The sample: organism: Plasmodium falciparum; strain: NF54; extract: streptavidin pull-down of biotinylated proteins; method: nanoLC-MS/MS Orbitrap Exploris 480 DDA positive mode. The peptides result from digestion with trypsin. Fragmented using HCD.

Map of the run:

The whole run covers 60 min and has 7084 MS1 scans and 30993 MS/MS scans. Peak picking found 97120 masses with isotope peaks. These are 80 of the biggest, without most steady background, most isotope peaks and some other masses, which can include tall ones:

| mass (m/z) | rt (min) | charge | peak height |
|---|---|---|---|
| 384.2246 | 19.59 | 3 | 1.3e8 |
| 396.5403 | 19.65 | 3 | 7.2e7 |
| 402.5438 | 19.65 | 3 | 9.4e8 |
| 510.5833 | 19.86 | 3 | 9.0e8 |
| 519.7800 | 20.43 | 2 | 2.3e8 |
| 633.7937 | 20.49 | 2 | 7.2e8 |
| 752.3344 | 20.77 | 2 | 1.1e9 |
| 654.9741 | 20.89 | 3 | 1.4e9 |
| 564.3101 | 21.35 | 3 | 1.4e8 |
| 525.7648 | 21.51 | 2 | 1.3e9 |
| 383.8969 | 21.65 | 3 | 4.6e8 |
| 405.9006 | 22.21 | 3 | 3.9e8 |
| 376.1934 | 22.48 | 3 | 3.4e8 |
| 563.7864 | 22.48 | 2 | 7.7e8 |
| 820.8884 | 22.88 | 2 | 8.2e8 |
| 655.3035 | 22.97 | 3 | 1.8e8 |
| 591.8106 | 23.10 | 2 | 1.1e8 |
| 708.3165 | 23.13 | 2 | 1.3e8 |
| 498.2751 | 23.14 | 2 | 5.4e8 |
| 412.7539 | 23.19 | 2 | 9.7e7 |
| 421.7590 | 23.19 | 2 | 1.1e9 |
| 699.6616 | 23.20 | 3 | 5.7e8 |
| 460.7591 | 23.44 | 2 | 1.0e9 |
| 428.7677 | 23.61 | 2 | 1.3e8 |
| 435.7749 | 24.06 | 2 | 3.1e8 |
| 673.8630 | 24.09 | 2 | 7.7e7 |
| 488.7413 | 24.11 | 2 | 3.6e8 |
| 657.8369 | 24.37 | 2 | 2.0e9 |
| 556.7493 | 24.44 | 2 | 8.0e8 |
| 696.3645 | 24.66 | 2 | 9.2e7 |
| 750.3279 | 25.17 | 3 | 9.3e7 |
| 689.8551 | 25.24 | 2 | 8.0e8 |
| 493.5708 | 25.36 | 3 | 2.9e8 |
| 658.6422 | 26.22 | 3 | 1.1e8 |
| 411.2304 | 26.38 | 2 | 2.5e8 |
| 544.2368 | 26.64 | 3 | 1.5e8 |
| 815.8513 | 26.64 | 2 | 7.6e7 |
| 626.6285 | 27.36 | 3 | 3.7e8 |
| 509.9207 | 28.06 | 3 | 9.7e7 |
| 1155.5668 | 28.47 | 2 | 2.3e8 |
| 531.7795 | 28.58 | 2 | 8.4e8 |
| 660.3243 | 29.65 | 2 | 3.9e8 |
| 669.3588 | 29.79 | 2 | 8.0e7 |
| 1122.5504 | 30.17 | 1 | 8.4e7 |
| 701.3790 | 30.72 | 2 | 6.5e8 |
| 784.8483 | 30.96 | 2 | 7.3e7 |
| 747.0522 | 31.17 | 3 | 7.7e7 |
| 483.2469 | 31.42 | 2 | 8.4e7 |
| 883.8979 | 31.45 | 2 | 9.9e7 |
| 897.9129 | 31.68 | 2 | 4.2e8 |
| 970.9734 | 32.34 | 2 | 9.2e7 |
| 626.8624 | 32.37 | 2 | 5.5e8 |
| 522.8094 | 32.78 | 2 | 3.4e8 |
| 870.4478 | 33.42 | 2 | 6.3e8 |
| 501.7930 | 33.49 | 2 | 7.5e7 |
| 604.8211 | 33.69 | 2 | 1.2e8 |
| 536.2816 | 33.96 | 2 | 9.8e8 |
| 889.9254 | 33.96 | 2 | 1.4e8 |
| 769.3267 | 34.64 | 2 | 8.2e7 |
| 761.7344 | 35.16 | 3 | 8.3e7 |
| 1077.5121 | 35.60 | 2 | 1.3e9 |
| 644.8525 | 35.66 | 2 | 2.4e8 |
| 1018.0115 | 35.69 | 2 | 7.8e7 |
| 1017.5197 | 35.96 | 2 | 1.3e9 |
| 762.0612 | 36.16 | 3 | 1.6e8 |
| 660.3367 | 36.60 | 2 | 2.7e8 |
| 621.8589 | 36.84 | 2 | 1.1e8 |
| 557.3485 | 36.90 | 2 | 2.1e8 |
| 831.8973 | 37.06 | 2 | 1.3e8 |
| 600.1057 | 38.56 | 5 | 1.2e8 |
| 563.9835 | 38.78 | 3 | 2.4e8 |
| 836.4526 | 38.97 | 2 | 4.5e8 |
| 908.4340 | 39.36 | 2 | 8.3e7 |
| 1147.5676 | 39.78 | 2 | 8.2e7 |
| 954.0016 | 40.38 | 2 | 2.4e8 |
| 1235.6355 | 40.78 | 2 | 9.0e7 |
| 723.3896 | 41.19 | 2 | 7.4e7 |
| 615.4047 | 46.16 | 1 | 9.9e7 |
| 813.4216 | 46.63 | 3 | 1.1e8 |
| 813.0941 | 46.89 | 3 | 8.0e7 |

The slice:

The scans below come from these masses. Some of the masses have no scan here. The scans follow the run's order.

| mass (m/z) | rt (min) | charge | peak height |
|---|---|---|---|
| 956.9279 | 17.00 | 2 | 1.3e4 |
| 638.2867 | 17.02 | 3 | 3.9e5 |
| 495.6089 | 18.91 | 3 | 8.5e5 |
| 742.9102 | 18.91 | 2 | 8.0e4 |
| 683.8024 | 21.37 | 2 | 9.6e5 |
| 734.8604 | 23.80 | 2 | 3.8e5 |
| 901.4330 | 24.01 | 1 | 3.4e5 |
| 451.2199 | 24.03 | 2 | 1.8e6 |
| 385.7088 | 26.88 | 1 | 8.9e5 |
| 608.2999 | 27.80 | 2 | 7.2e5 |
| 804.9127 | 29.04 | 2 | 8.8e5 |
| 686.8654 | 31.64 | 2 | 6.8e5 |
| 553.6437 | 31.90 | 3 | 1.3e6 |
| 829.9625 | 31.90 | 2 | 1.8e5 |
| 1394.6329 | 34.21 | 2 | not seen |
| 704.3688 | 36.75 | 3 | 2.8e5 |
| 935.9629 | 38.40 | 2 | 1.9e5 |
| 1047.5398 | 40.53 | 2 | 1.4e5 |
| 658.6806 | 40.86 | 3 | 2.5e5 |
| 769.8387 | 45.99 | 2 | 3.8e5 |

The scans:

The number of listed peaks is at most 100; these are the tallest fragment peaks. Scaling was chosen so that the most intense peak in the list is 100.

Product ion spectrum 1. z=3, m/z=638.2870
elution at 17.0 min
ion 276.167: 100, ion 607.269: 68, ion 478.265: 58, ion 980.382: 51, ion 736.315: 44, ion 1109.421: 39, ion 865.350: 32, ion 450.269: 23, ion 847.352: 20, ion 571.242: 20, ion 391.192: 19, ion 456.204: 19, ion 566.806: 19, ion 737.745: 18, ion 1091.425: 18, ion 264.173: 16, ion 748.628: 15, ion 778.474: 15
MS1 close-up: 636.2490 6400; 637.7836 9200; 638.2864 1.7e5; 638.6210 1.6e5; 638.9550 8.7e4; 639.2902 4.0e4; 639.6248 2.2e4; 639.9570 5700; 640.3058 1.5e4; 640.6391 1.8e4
Proposed peptides:
#1 KYSVPTQEDEEESDTR, 99%
Interpreted peaks: y2 = 276.167, y5 = 607.269, b4 = 478.265, y8 = 980.382, y6 = 736.315, y9 = 1109.421, y7 = 865.350, a4 = 450.269, y7-H2O = 847.352, y3 = 391.192, y9-H2O = 1091.425, a2 = 264.173

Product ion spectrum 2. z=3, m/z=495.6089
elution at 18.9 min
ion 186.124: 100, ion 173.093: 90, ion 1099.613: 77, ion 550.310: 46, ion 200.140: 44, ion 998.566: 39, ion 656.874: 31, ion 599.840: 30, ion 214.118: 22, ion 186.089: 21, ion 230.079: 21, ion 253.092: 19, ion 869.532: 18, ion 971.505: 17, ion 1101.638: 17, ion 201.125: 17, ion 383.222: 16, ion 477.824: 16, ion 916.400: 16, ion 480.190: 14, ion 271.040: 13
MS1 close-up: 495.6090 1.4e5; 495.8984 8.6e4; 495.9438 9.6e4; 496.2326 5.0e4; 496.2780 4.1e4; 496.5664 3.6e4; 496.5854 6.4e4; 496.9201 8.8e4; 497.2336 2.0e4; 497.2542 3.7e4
Proposed peptides:
#1 TANVTEENRPIIK, 90%
Interpreted peaks: int NV-CO = 186.124, b2 = 173.093, y9 = 1099.613, y9²⁺ = 550.310, y8 = 998.566, y10²⁺ = 599.840, int NV = 214.118, int AN = 186.089, int VT = 201.125

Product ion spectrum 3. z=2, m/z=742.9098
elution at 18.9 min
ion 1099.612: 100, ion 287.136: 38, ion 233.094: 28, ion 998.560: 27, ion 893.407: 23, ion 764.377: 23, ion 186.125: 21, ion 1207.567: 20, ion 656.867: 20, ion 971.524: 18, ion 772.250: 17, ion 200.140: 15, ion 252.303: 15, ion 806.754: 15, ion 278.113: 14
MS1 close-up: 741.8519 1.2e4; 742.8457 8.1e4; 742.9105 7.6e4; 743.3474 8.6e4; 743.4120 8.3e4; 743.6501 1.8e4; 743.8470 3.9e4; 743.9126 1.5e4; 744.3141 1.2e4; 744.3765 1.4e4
Proposed peptides:
#1 TANVTEENRPIIK, 90%
Interpreted peaks: y9 = 1099.612, b3 = 287.136, y8 = 998.560, y11²⁺ = 656.867

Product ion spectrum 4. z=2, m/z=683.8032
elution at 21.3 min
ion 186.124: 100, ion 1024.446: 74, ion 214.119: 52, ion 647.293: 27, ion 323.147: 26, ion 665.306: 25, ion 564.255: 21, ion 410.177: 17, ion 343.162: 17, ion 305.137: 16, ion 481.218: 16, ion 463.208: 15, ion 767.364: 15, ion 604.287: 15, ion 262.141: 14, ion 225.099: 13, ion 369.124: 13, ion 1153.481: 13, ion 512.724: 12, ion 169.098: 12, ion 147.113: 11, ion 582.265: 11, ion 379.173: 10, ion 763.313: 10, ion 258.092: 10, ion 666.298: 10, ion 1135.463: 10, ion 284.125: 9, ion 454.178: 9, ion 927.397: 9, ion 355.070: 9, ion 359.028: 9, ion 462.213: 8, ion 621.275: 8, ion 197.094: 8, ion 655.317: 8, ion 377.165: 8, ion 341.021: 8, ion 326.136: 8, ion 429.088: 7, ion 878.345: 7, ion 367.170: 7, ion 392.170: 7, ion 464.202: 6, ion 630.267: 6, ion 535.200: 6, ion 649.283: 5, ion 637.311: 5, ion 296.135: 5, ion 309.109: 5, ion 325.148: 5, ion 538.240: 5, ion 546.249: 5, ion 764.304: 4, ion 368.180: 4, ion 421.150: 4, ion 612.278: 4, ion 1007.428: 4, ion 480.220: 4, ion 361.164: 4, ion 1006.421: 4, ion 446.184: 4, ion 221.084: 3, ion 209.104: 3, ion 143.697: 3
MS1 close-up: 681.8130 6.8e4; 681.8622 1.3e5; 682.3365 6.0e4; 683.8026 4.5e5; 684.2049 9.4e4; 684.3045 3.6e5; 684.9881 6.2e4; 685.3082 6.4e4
Proposed peptides:
#1 NVEPC(+57.02)YNLDDK, 99%
Interpreted peaks: a2 = 186.124, y8 = 1024.446, b2 = 214.119, b3 = 343.162, y6 = 767.364, y5 = 604.287, y2 = 262.141, y9 = 1153.481, y8²⁺ = 512.724, y1 = 147.113, b6 = 763.313, int PC(+57.02) = 258.092, y9-H2O = 1135.463, y7 = 927.397, b2-NH3 = 197.094, y3 = 377.165, b3-NH3 = 326.136, y7²⁺ = 464.202, int PC(+57.02)YN = 535.200, b3-H2O = 325.148, y8-NH3 = 1007.428, y8-H2O = 1006.421

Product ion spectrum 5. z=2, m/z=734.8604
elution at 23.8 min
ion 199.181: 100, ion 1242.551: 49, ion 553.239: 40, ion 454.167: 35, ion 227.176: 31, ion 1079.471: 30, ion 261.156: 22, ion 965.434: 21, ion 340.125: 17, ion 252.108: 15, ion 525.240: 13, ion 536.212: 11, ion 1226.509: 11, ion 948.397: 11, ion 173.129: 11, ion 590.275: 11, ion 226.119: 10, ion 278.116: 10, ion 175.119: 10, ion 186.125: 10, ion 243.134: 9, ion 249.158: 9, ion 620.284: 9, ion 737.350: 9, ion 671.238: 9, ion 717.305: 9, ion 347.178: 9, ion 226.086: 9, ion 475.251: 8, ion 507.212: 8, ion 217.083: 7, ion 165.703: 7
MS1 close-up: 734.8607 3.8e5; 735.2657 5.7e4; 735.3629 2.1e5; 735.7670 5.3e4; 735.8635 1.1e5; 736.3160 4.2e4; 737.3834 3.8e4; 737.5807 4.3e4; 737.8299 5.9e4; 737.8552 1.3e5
Proposed peptides:
#1 IIYNNNFDDVNK, 99%
Interpreted peaks: a2 = 199.181, y10 = 1242.551, b2 = 227.176, y9 = 1079.471, y2 = 261.156, y8 = 965.434, y8-NH3 = 948.397, y5 = 590.275, int YN = 278.116, y6 = 737.350, y4 = 475.251

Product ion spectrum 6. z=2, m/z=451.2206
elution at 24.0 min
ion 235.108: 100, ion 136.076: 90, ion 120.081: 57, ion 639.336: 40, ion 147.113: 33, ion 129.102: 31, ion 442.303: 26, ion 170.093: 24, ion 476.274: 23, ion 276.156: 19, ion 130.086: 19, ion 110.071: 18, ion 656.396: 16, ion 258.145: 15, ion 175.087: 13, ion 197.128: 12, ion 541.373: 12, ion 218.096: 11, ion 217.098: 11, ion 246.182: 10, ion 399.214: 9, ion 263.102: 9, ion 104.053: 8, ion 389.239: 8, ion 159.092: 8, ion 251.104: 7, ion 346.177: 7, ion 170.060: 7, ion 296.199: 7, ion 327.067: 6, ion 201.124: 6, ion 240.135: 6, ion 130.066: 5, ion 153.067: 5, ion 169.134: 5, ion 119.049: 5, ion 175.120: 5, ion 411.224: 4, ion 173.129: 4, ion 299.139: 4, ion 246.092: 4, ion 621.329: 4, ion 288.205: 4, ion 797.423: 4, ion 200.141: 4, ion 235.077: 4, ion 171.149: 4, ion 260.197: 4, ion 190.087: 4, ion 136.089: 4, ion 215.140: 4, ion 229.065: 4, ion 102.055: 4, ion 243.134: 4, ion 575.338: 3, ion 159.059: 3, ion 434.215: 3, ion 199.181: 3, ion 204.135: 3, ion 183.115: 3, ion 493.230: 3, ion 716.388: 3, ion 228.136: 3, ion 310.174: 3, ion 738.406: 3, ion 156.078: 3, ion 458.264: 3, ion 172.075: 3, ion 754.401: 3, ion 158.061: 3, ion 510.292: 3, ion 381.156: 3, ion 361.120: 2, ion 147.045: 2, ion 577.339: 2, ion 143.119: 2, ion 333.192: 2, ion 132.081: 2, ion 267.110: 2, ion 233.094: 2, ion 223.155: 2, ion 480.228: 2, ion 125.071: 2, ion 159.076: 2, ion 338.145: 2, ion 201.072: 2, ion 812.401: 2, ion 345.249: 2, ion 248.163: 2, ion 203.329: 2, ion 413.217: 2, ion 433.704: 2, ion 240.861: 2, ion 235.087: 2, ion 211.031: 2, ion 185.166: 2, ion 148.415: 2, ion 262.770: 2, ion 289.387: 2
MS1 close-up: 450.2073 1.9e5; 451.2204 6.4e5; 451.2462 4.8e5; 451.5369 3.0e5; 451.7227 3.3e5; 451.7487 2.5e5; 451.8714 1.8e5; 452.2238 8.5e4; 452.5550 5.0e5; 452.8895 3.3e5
Proposed peptides:
#1 DFYSIEK, 95%
Interpreted peaks: a2 = 235.108, imm Y = 136.076, imm F = 120.081, y5 = 639.336, y1 = 147.113, y1-H2O = 129.102, y4 = 476.274, y2 = 276.156, y1-NH3 = 130.086, y2-H2O = 258.145, b2 = 263.102, y3 = 389.239, int YS = 251.104, int SI = 201.124, int SI-CO = 173.129, y5-H2O = 621.329, int IE-CO = 215.140, imm E = 102.055, int IE = 243.134, int SI-H2O = 183.115, int YSIE = 493.230, y4-H2O = 458.264, int YS-H2O = 233.094

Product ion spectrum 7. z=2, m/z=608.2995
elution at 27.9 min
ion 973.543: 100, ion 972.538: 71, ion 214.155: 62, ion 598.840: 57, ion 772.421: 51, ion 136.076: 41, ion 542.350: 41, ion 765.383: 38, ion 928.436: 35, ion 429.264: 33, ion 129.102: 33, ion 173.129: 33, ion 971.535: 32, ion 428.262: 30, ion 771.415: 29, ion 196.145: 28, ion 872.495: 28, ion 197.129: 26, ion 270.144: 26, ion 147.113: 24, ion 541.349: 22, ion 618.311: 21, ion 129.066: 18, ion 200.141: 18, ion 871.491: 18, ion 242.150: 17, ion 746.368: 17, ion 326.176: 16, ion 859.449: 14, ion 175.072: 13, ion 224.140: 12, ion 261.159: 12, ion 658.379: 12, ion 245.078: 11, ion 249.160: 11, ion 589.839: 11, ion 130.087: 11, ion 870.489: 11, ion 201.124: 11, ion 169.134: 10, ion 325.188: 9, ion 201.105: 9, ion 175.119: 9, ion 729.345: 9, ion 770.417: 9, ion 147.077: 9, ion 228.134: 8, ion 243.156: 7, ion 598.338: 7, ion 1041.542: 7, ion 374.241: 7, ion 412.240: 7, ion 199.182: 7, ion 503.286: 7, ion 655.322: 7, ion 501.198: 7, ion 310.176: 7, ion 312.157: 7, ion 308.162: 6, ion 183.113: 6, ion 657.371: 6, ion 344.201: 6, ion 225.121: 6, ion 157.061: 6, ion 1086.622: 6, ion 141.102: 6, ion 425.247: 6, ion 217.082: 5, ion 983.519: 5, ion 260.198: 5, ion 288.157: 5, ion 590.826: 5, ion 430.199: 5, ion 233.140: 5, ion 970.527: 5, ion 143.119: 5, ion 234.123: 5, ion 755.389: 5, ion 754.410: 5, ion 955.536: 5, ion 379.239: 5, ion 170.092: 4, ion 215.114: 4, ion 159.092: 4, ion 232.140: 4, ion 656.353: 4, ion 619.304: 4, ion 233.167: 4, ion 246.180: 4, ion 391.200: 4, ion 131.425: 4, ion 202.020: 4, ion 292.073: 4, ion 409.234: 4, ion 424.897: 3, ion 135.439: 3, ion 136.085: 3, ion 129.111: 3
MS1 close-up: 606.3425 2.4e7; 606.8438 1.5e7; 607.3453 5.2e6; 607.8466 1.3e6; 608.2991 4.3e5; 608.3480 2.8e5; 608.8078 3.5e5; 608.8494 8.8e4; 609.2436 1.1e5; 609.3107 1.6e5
Proposed peptides:
#1 SSLYFDENLK, 99%
Interpreted peaks: imm Y = 136.076, y6 = 765.383, y7 = 928.436, y1-H2O = 129.102, b3-H2O = 270.144, y1 = 147.113, y5 = 618.311, b2 = 175.072, y1-NH3 = 130.087, a2 = 147.077, y8 = 1041.542, y3 = 374.241, y4 = 503.286, b2-H2O = 157.061, y2 = 260.198, b3 = 288.157

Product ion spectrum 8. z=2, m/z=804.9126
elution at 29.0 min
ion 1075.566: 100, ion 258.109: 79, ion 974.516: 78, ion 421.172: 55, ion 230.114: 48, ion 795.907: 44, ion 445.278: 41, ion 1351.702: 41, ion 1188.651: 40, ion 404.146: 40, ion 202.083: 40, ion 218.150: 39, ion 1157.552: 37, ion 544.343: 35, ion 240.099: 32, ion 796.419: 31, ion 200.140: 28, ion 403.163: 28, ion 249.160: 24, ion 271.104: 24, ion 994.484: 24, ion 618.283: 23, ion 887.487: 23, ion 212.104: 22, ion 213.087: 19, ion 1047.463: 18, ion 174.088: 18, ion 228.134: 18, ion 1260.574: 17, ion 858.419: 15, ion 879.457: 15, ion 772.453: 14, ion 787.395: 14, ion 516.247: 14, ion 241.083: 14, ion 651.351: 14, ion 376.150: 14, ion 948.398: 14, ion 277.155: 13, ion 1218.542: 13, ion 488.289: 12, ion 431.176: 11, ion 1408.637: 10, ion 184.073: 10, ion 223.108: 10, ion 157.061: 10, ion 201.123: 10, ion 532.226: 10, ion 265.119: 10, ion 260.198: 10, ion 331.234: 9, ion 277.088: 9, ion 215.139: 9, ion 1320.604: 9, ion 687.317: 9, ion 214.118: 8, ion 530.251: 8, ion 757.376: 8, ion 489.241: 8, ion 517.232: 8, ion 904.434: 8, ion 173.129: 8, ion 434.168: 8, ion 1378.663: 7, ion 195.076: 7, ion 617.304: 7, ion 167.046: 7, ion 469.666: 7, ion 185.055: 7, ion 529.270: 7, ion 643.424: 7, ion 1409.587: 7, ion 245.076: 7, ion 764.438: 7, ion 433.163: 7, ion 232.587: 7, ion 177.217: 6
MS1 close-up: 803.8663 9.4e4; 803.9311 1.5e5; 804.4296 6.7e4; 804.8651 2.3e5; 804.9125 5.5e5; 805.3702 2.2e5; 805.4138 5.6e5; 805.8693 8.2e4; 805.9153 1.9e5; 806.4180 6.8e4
Proposed peptides:
#1 QEYLTSDEVVNIAK, 99%
Interpreted peaks: y10 = 1075.566, b2 = 258.109, y9 = 974.516, b3 = 421.172, a2 = 230.114, prec-H2O²⁺ = 795.907, y4 = 445.278, y12 = 1351.702, y11 = 1188.651, b3-NH3 = 404.146, y2 = 218.150, y5 = 544.343, b2-H2O = 240.099, y2-H2O = 200.140, b3-H2O = 403.163, int YL-CO = 249.160, b5-NH3 = 618.283, y8 = 887.487, b9-H2O = 1047.463, int NI = 228.134, b11-H2O = 1260.574, y7 = 772.453, b4-H2O = 516.247, b2-NH3 = 241.083, b8-H2O = 948.398, int YL = 277.155, int SDEV = 431.176, y2-NH3 = 201.123, y3 = 331.234, int LT = 215.139, int VN = 214.118, b4-NH3 = 517.232, int DE = 245.076

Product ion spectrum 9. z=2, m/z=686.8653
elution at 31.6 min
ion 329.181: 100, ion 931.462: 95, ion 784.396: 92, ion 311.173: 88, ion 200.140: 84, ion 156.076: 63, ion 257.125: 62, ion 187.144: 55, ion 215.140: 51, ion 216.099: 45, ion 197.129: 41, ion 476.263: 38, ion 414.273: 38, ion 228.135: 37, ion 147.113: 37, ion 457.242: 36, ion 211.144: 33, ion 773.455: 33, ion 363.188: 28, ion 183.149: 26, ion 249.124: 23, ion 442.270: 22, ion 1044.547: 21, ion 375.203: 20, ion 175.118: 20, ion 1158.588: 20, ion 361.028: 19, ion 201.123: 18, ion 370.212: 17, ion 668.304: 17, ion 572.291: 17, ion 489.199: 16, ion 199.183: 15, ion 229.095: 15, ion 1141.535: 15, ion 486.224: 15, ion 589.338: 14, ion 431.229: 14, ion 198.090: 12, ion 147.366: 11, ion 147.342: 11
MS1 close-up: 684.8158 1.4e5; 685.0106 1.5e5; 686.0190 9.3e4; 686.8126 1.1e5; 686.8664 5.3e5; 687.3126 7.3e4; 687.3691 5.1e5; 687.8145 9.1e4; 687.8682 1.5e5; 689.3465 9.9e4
Proposed peptides:
#1 ITNLFVNNSLTH, 99%
Interpreted peaks: b3 = 329.181, y8 = 931.462, y7 = 784.396, b3-H2O = 311.173, int NL-CO = 200.140, y1 = 156.076, y2 = 257.125, a2 = 187.144, b2 = 215.140, int TN = 216.099, b2-H2O = 197.129, a4 = 414.273, int NL = 228.135, y4 = 457.242, b4 = 442.270, y9 = 1044.547, int NLF = 375.203, y10 = 1158.588, int SL = 201.123, y3 = 370.212, y6-NH3 = 668.304, int NN = 229.095, b5 = 589.338

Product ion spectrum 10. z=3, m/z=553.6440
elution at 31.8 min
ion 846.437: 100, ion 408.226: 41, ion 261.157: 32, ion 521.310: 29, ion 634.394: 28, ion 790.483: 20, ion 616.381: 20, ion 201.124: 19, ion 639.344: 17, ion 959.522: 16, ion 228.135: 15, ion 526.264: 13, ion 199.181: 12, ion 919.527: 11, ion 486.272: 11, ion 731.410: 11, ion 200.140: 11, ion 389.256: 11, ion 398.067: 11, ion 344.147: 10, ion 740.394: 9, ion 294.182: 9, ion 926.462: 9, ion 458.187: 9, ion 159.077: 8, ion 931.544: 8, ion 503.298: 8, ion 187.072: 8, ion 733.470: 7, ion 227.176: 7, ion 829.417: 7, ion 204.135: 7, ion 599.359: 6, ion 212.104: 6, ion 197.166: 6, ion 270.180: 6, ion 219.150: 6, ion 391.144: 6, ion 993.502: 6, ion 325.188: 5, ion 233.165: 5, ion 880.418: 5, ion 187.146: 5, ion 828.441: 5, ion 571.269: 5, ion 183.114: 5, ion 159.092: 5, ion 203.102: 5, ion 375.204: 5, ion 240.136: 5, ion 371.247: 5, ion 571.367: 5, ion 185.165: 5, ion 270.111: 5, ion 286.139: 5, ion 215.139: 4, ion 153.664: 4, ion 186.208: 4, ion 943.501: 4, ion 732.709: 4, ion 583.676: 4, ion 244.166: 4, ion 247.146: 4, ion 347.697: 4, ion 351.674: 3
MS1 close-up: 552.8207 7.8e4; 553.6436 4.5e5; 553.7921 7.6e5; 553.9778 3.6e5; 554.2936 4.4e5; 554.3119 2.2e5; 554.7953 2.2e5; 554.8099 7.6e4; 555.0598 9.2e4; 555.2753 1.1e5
Proposed peptides:
#1 GEKPNLTEGVIIFGGK, 99%
Interpreted peaks: y4 = 408.226, y3 = 261.157, y5 = 521.310, y6 = 634.394, y8 = 790.483, b6 = 639.344, b5 = 526.264, y9 = 919.527, b7 = 740.394, b9 = 926.462, a2 = 159.077, b2 = 187.072, y7 = 733.470, y2 = 204.135, int GVI = 270.180, int PNL = 325.188, int IFGG = 375.204, int EGV = 286.139

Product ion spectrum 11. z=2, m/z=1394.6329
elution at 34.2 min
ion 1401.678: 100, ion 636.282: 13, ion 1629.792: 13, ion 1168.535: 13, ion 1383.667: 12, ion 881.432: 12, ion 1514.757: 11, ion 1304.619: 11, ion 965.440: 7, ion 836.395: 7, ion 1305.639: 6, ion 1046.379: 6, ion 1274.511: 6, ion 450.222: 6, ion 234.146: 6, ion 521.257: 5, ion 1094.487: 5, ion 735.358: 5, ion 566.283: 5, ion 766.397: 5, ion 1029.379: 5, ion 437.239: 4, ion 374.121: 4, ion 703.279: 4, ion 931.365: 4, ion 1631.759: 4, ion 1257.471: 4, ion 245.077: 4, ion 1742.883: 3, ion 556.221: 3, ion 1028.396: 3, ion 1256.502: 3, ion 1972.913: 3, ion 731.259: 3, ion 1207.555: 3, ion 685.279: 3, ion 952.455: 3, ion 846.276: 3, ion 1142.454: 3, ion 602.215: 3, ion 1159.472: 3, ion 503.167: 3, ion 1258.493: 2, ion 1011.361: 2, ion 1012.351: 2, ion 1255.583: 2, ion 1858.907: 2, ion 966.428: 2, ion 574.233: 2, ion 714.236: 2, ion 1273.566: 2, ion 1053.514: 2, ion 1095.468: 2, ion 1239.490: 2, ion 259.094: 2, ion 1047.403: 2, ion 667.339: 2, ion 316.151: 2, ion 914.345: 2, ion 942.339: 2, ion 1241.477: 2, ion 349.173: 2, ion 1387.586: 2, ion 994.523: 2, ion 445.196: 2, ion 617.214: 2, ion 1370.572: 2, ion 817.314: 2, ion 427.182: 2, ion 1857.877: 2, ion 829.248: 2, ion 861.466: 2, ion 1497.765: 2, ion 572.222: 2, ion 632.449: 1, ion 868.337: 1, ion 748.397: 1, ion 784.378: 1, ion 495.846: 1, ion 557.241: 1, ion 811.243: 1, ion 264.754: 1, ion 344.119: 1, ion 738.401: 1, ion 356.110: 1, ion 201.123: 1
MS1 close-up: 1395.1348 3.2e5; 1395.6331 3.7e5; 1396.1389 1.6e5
Proposed peptides:
#1 SIDEEENNDIDLPPLEETVDATDSK, 99%
Interpreted peaks: y13 = 1401.678, y6 = 636.282, y15 = 1629.792, y13-H2O = 1383.667, y14 = 1514.757, y12 = 1304.619, y9 = 965.440, y8 = 836.395, b9 = 1046.379, b11 = 1274.511, y4 = 450.222, y2 = 234.146, y5 = 521.257, y10 = 1094.487, y7 = 735.358, int PPLEE = 566.283, b9-NH3 = 1029.379, int PPLE = 437.239, int DEE = 374.121, b6 = 703.279, b8 = 931.365, b11-NH3 = 1257.471, int DE = 245.077, y16 = 1742.883, b5-H2O = 556.221, b9-H2O = 1028.396, b11-H2O = 1256.502, y11 = 1207.555, b6-H2O = 685.279, b10-NH3 = 1142.454, b10 = 1159.472, b5 = 574.233, int EE = 259.094, b3 = 316.151, b8-NH3 = 914.345, y3 = 349.173, b12 = 1387.586, b4 = 445.196, b12-NH3 = 1370.572, b7 = 817.314, b4-H2O = 427.182, y17 = 1857.877, int NND = 344.119, int DEE-H2O = 356.110, b2 = 201.123

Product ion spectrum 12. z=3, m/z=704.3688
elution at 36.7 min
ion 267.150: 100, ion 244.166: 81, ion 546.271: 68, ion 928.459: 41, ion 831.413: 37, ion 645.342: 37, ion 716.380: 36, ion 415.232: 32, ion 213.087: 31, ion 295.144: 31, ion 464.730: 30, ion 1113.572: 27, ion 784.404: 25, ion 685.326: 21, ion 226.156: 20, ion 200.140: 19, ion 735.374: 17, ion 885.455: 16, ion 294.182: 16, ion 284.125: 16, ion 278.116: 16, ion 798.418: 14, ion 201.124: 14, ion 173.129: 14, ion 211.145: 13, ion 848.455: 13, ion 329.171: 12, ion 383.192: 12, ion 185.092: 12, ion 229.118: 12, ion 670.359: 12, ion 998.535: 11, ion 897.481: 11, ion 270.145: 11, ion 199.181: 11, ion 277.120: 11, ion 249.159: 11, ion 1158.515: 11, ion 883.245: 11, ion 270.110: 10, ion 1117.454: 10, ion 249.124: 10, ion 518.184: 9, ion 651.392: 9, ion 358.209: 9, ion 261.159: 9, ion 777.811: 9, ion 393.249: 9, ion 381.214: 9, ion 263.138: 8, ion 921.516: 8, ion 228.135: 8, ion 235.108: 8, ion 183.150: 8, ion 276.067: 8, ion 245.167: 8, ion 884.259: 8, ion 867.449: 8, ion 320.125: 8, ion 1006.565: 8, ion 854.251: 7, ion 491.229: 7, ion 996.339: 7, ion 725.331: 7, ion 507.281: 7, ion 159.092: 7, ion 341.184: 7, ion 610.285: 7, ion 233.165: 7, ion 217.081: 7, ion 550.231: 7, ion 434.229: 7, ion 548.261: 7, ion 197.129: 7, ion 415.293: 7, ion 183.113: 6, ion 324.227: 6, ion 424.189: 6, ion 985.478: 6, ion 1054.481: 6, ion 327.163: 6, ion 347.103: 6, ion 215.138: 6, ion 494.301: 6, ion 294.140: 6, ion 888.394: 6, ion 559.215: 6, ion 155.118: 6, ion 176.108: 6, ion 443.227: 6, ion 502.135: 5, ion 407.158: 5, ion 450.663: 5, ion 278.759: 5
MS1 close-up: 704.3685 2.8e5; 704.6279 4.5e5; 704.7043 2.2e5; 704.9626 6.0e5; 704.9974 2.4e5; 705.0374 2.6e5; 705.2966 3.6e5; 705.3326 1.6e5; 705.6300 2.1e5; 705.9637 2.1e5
Proposed peptides:
#1 C(+57.02)DAKPIISIDTINYNVFK, 99%
Interpreted peaks: b10 = 1113.572, y6 = 784.404, b6 = 685.326, b8 = 885.455, y2 = 294.182, b5-NH3²⁺ = 278.116, b7 = 798.418, y5 = 670.359, b9 = 998.535, y7 = 897.481, y3 = 393.249, b2 = 276.067, b8-H2O = 867.449, b8-H2O²⁺ = 434.229, y3²⁺ = 197.129, y5-NH3²⁺ = 327.163, b3 = 347.103, b8²⁺ = 443.227

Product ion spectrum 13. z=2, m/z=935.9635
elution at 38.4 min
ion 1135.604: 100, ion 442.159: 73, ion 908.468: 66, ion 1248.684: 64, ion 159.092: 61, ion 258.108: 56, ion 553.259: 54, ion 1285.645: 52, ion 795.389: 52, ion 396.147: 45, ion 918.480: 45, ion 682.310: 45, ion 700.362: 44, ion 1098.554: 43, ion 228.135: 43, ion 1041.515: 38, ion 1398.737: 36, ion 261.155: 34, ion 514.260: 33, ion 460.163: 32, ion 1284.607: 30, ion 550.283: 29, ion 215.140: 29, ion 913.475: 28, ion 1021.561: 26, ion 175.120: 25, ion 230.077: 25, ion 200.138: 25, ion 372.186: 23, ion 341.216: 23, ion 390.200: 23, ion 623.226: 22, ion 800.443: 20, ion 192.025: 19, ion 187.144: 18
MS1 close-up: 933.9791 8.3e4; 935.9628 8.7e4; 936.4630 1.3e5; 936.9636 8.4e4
Proposed peptides:
#1 ETNDYINIILEYENK, 99%
Interpreted peaks: y9 = 1135.604, b4-H2O = 442.159, y7 = 908.468, y10 = 1248.684, y4 = 553.259, y6 = 795.389, y5 = 682.310, int IN = 228.135, y2 = 261.155, b4 = 460.163, y8 = 1021.561, int ND = 230.077, int IN-CO = 200.138, y3-H2O = 372.186, int INI = 341.216, y3 = 390.200, b5 = 623.226

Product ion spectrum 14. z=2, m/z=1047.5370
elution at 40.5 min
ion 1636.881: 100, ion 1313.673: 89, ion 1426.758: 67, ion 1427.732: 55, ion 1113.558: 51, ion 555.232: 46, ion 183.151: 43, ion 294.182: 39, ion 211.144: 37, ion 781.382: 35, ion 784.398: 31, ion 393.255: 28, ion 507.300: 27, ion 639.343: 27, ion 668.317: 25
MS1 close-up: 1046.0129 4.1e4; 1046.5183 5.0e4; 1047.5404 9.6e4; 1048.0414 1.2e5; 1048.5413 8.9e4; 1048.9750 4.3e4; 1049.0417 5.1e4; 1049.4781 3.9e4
Relative to scan 12, the neutral mass is about 17.03 Da lighter. The peaks in common include that scan's y2, y3 and y6. Moved by the same mass: scan 12's b6 to 668.317, b7 to 781.382.
Proposed peptides:
#1 C(+39.99)DAKPIISIDTINYNVFK, 70%
#2 something unlisted, 30%
Interpreted peaks: y14 = 1636.881, y11 = 1313.673, y12 = 1426.758, y9 = 1113.558, b5 = 555.232, int PI-CO = 183.151, y2 = 294.182, int PI = 211.144, b7 = 781.382, y6 = 784.398, y3 = 393.255, y4 = 507.300, b6 = 668.317

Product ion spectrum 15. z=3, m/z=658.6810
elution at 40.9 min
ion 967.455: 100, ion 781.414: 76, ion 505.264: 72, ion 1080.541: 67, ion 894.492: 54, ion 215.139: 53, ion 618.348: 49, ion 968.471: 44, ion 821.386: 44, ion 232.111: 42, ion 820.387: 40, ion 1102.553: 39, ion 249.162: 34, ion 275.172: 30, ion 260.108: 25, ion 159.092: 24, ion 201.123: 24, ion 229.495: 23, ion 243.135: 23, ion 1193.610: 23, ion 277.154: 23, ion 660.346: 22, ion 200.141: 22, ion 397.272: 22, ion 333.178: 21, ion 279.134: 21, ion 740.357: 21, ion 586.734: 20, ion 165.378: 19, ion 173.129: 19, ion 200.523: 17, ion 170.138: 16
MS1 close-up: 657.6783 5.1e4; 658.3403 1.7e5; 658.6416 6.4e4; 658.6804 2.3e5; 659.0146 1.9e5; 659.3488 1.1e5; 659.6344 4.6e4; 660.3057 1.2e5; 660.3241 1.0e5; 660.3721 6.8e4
Proposed peptides:
#1 KGDIYGADFLLYITEQK, 90%
Interpreted peaks: b9 = 967.455, y6 = 781.414, y4 = 505.264, b10 = 1080.541, y7 = 894.492, int IT = 215.139, y5 = 618.348, b8 = 820.387, int IY-CO = 249.162, y2 = 275.172, int IY = 277.154

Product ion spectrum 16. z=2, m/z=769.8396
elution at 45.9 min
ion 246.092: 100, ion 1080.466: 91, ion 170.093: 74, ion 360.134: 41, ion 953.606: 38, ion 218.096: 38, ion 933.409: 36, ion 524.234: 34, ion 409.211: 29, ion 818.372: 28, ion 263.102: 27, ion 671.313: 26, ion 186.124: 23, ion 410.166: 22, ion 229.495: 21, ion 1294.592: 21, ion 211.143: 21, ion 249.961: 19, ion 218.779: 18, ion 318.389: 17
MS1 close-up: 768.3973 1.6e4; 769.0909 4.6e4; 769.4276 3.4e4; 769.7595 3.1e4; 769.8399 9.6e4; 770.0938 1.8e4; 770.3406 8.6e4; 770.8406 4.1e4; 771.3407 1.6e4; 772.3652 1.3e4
Proposed peptides:
#1 NMNVFDFFDFDK, 99%
Interpreted peaks: b2 = 246.092, y8 = 1080.466, b3 = 360.134, a2 = 218.096, y7 = 933.409, y4 = 524.234, y3 = 409.211, y6 = 818.372, int FD = 263.102, y5 = 671.313

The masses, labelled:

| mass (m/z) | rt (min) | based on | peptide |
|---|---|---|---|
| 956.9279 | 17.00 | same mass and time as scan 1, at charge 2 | KYSVPTQEDEEESDTR |
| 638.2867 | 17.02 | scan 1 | KYSVPTQEDEEESDTR |
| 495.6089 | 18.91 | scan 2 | TANVTEENRPIIK |
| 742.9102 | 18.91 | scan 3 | TANVTEENRPIIK |
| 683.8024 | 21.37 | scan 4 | NVEPC(+57.02)YNLDDK |
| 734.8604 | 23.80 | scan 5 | IIYNNNFDDVNK |
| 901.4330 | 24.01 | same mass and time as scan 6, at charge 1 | DFYSIEK |
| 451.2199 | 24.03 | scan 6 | DFYSIEK |
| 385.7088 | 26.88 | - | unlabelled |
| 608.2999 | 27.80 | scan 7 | SSLYFDENLK |
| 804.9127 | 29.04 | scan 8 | QEYLTSDEVVNIAK |
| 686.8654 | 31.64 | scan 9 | ITNLFVNNSLTH |
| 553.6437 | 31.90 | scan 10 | GEKPNLTEGVIIFGGK |
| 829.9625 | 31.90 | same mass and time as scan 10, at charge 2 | GEKPNLTEGVIIFGGK |
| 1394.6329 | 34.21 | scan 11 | SIDEEENNDIDLPPLEETVDATDSK |
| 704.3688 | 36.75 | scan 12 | C(+57.02)DAKPIISIDTINYNVFK |
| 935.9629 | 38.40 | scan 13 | ETNDYINIILEYENK |
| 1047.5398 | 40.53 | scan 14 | C(+39.99)DAKPIISIDTINYNVFK (uncertain) |
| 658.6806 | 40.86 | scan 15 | KGDIYGADFLLYITEQK |
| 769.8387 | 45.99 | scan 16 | NMNVFDFFDFDK |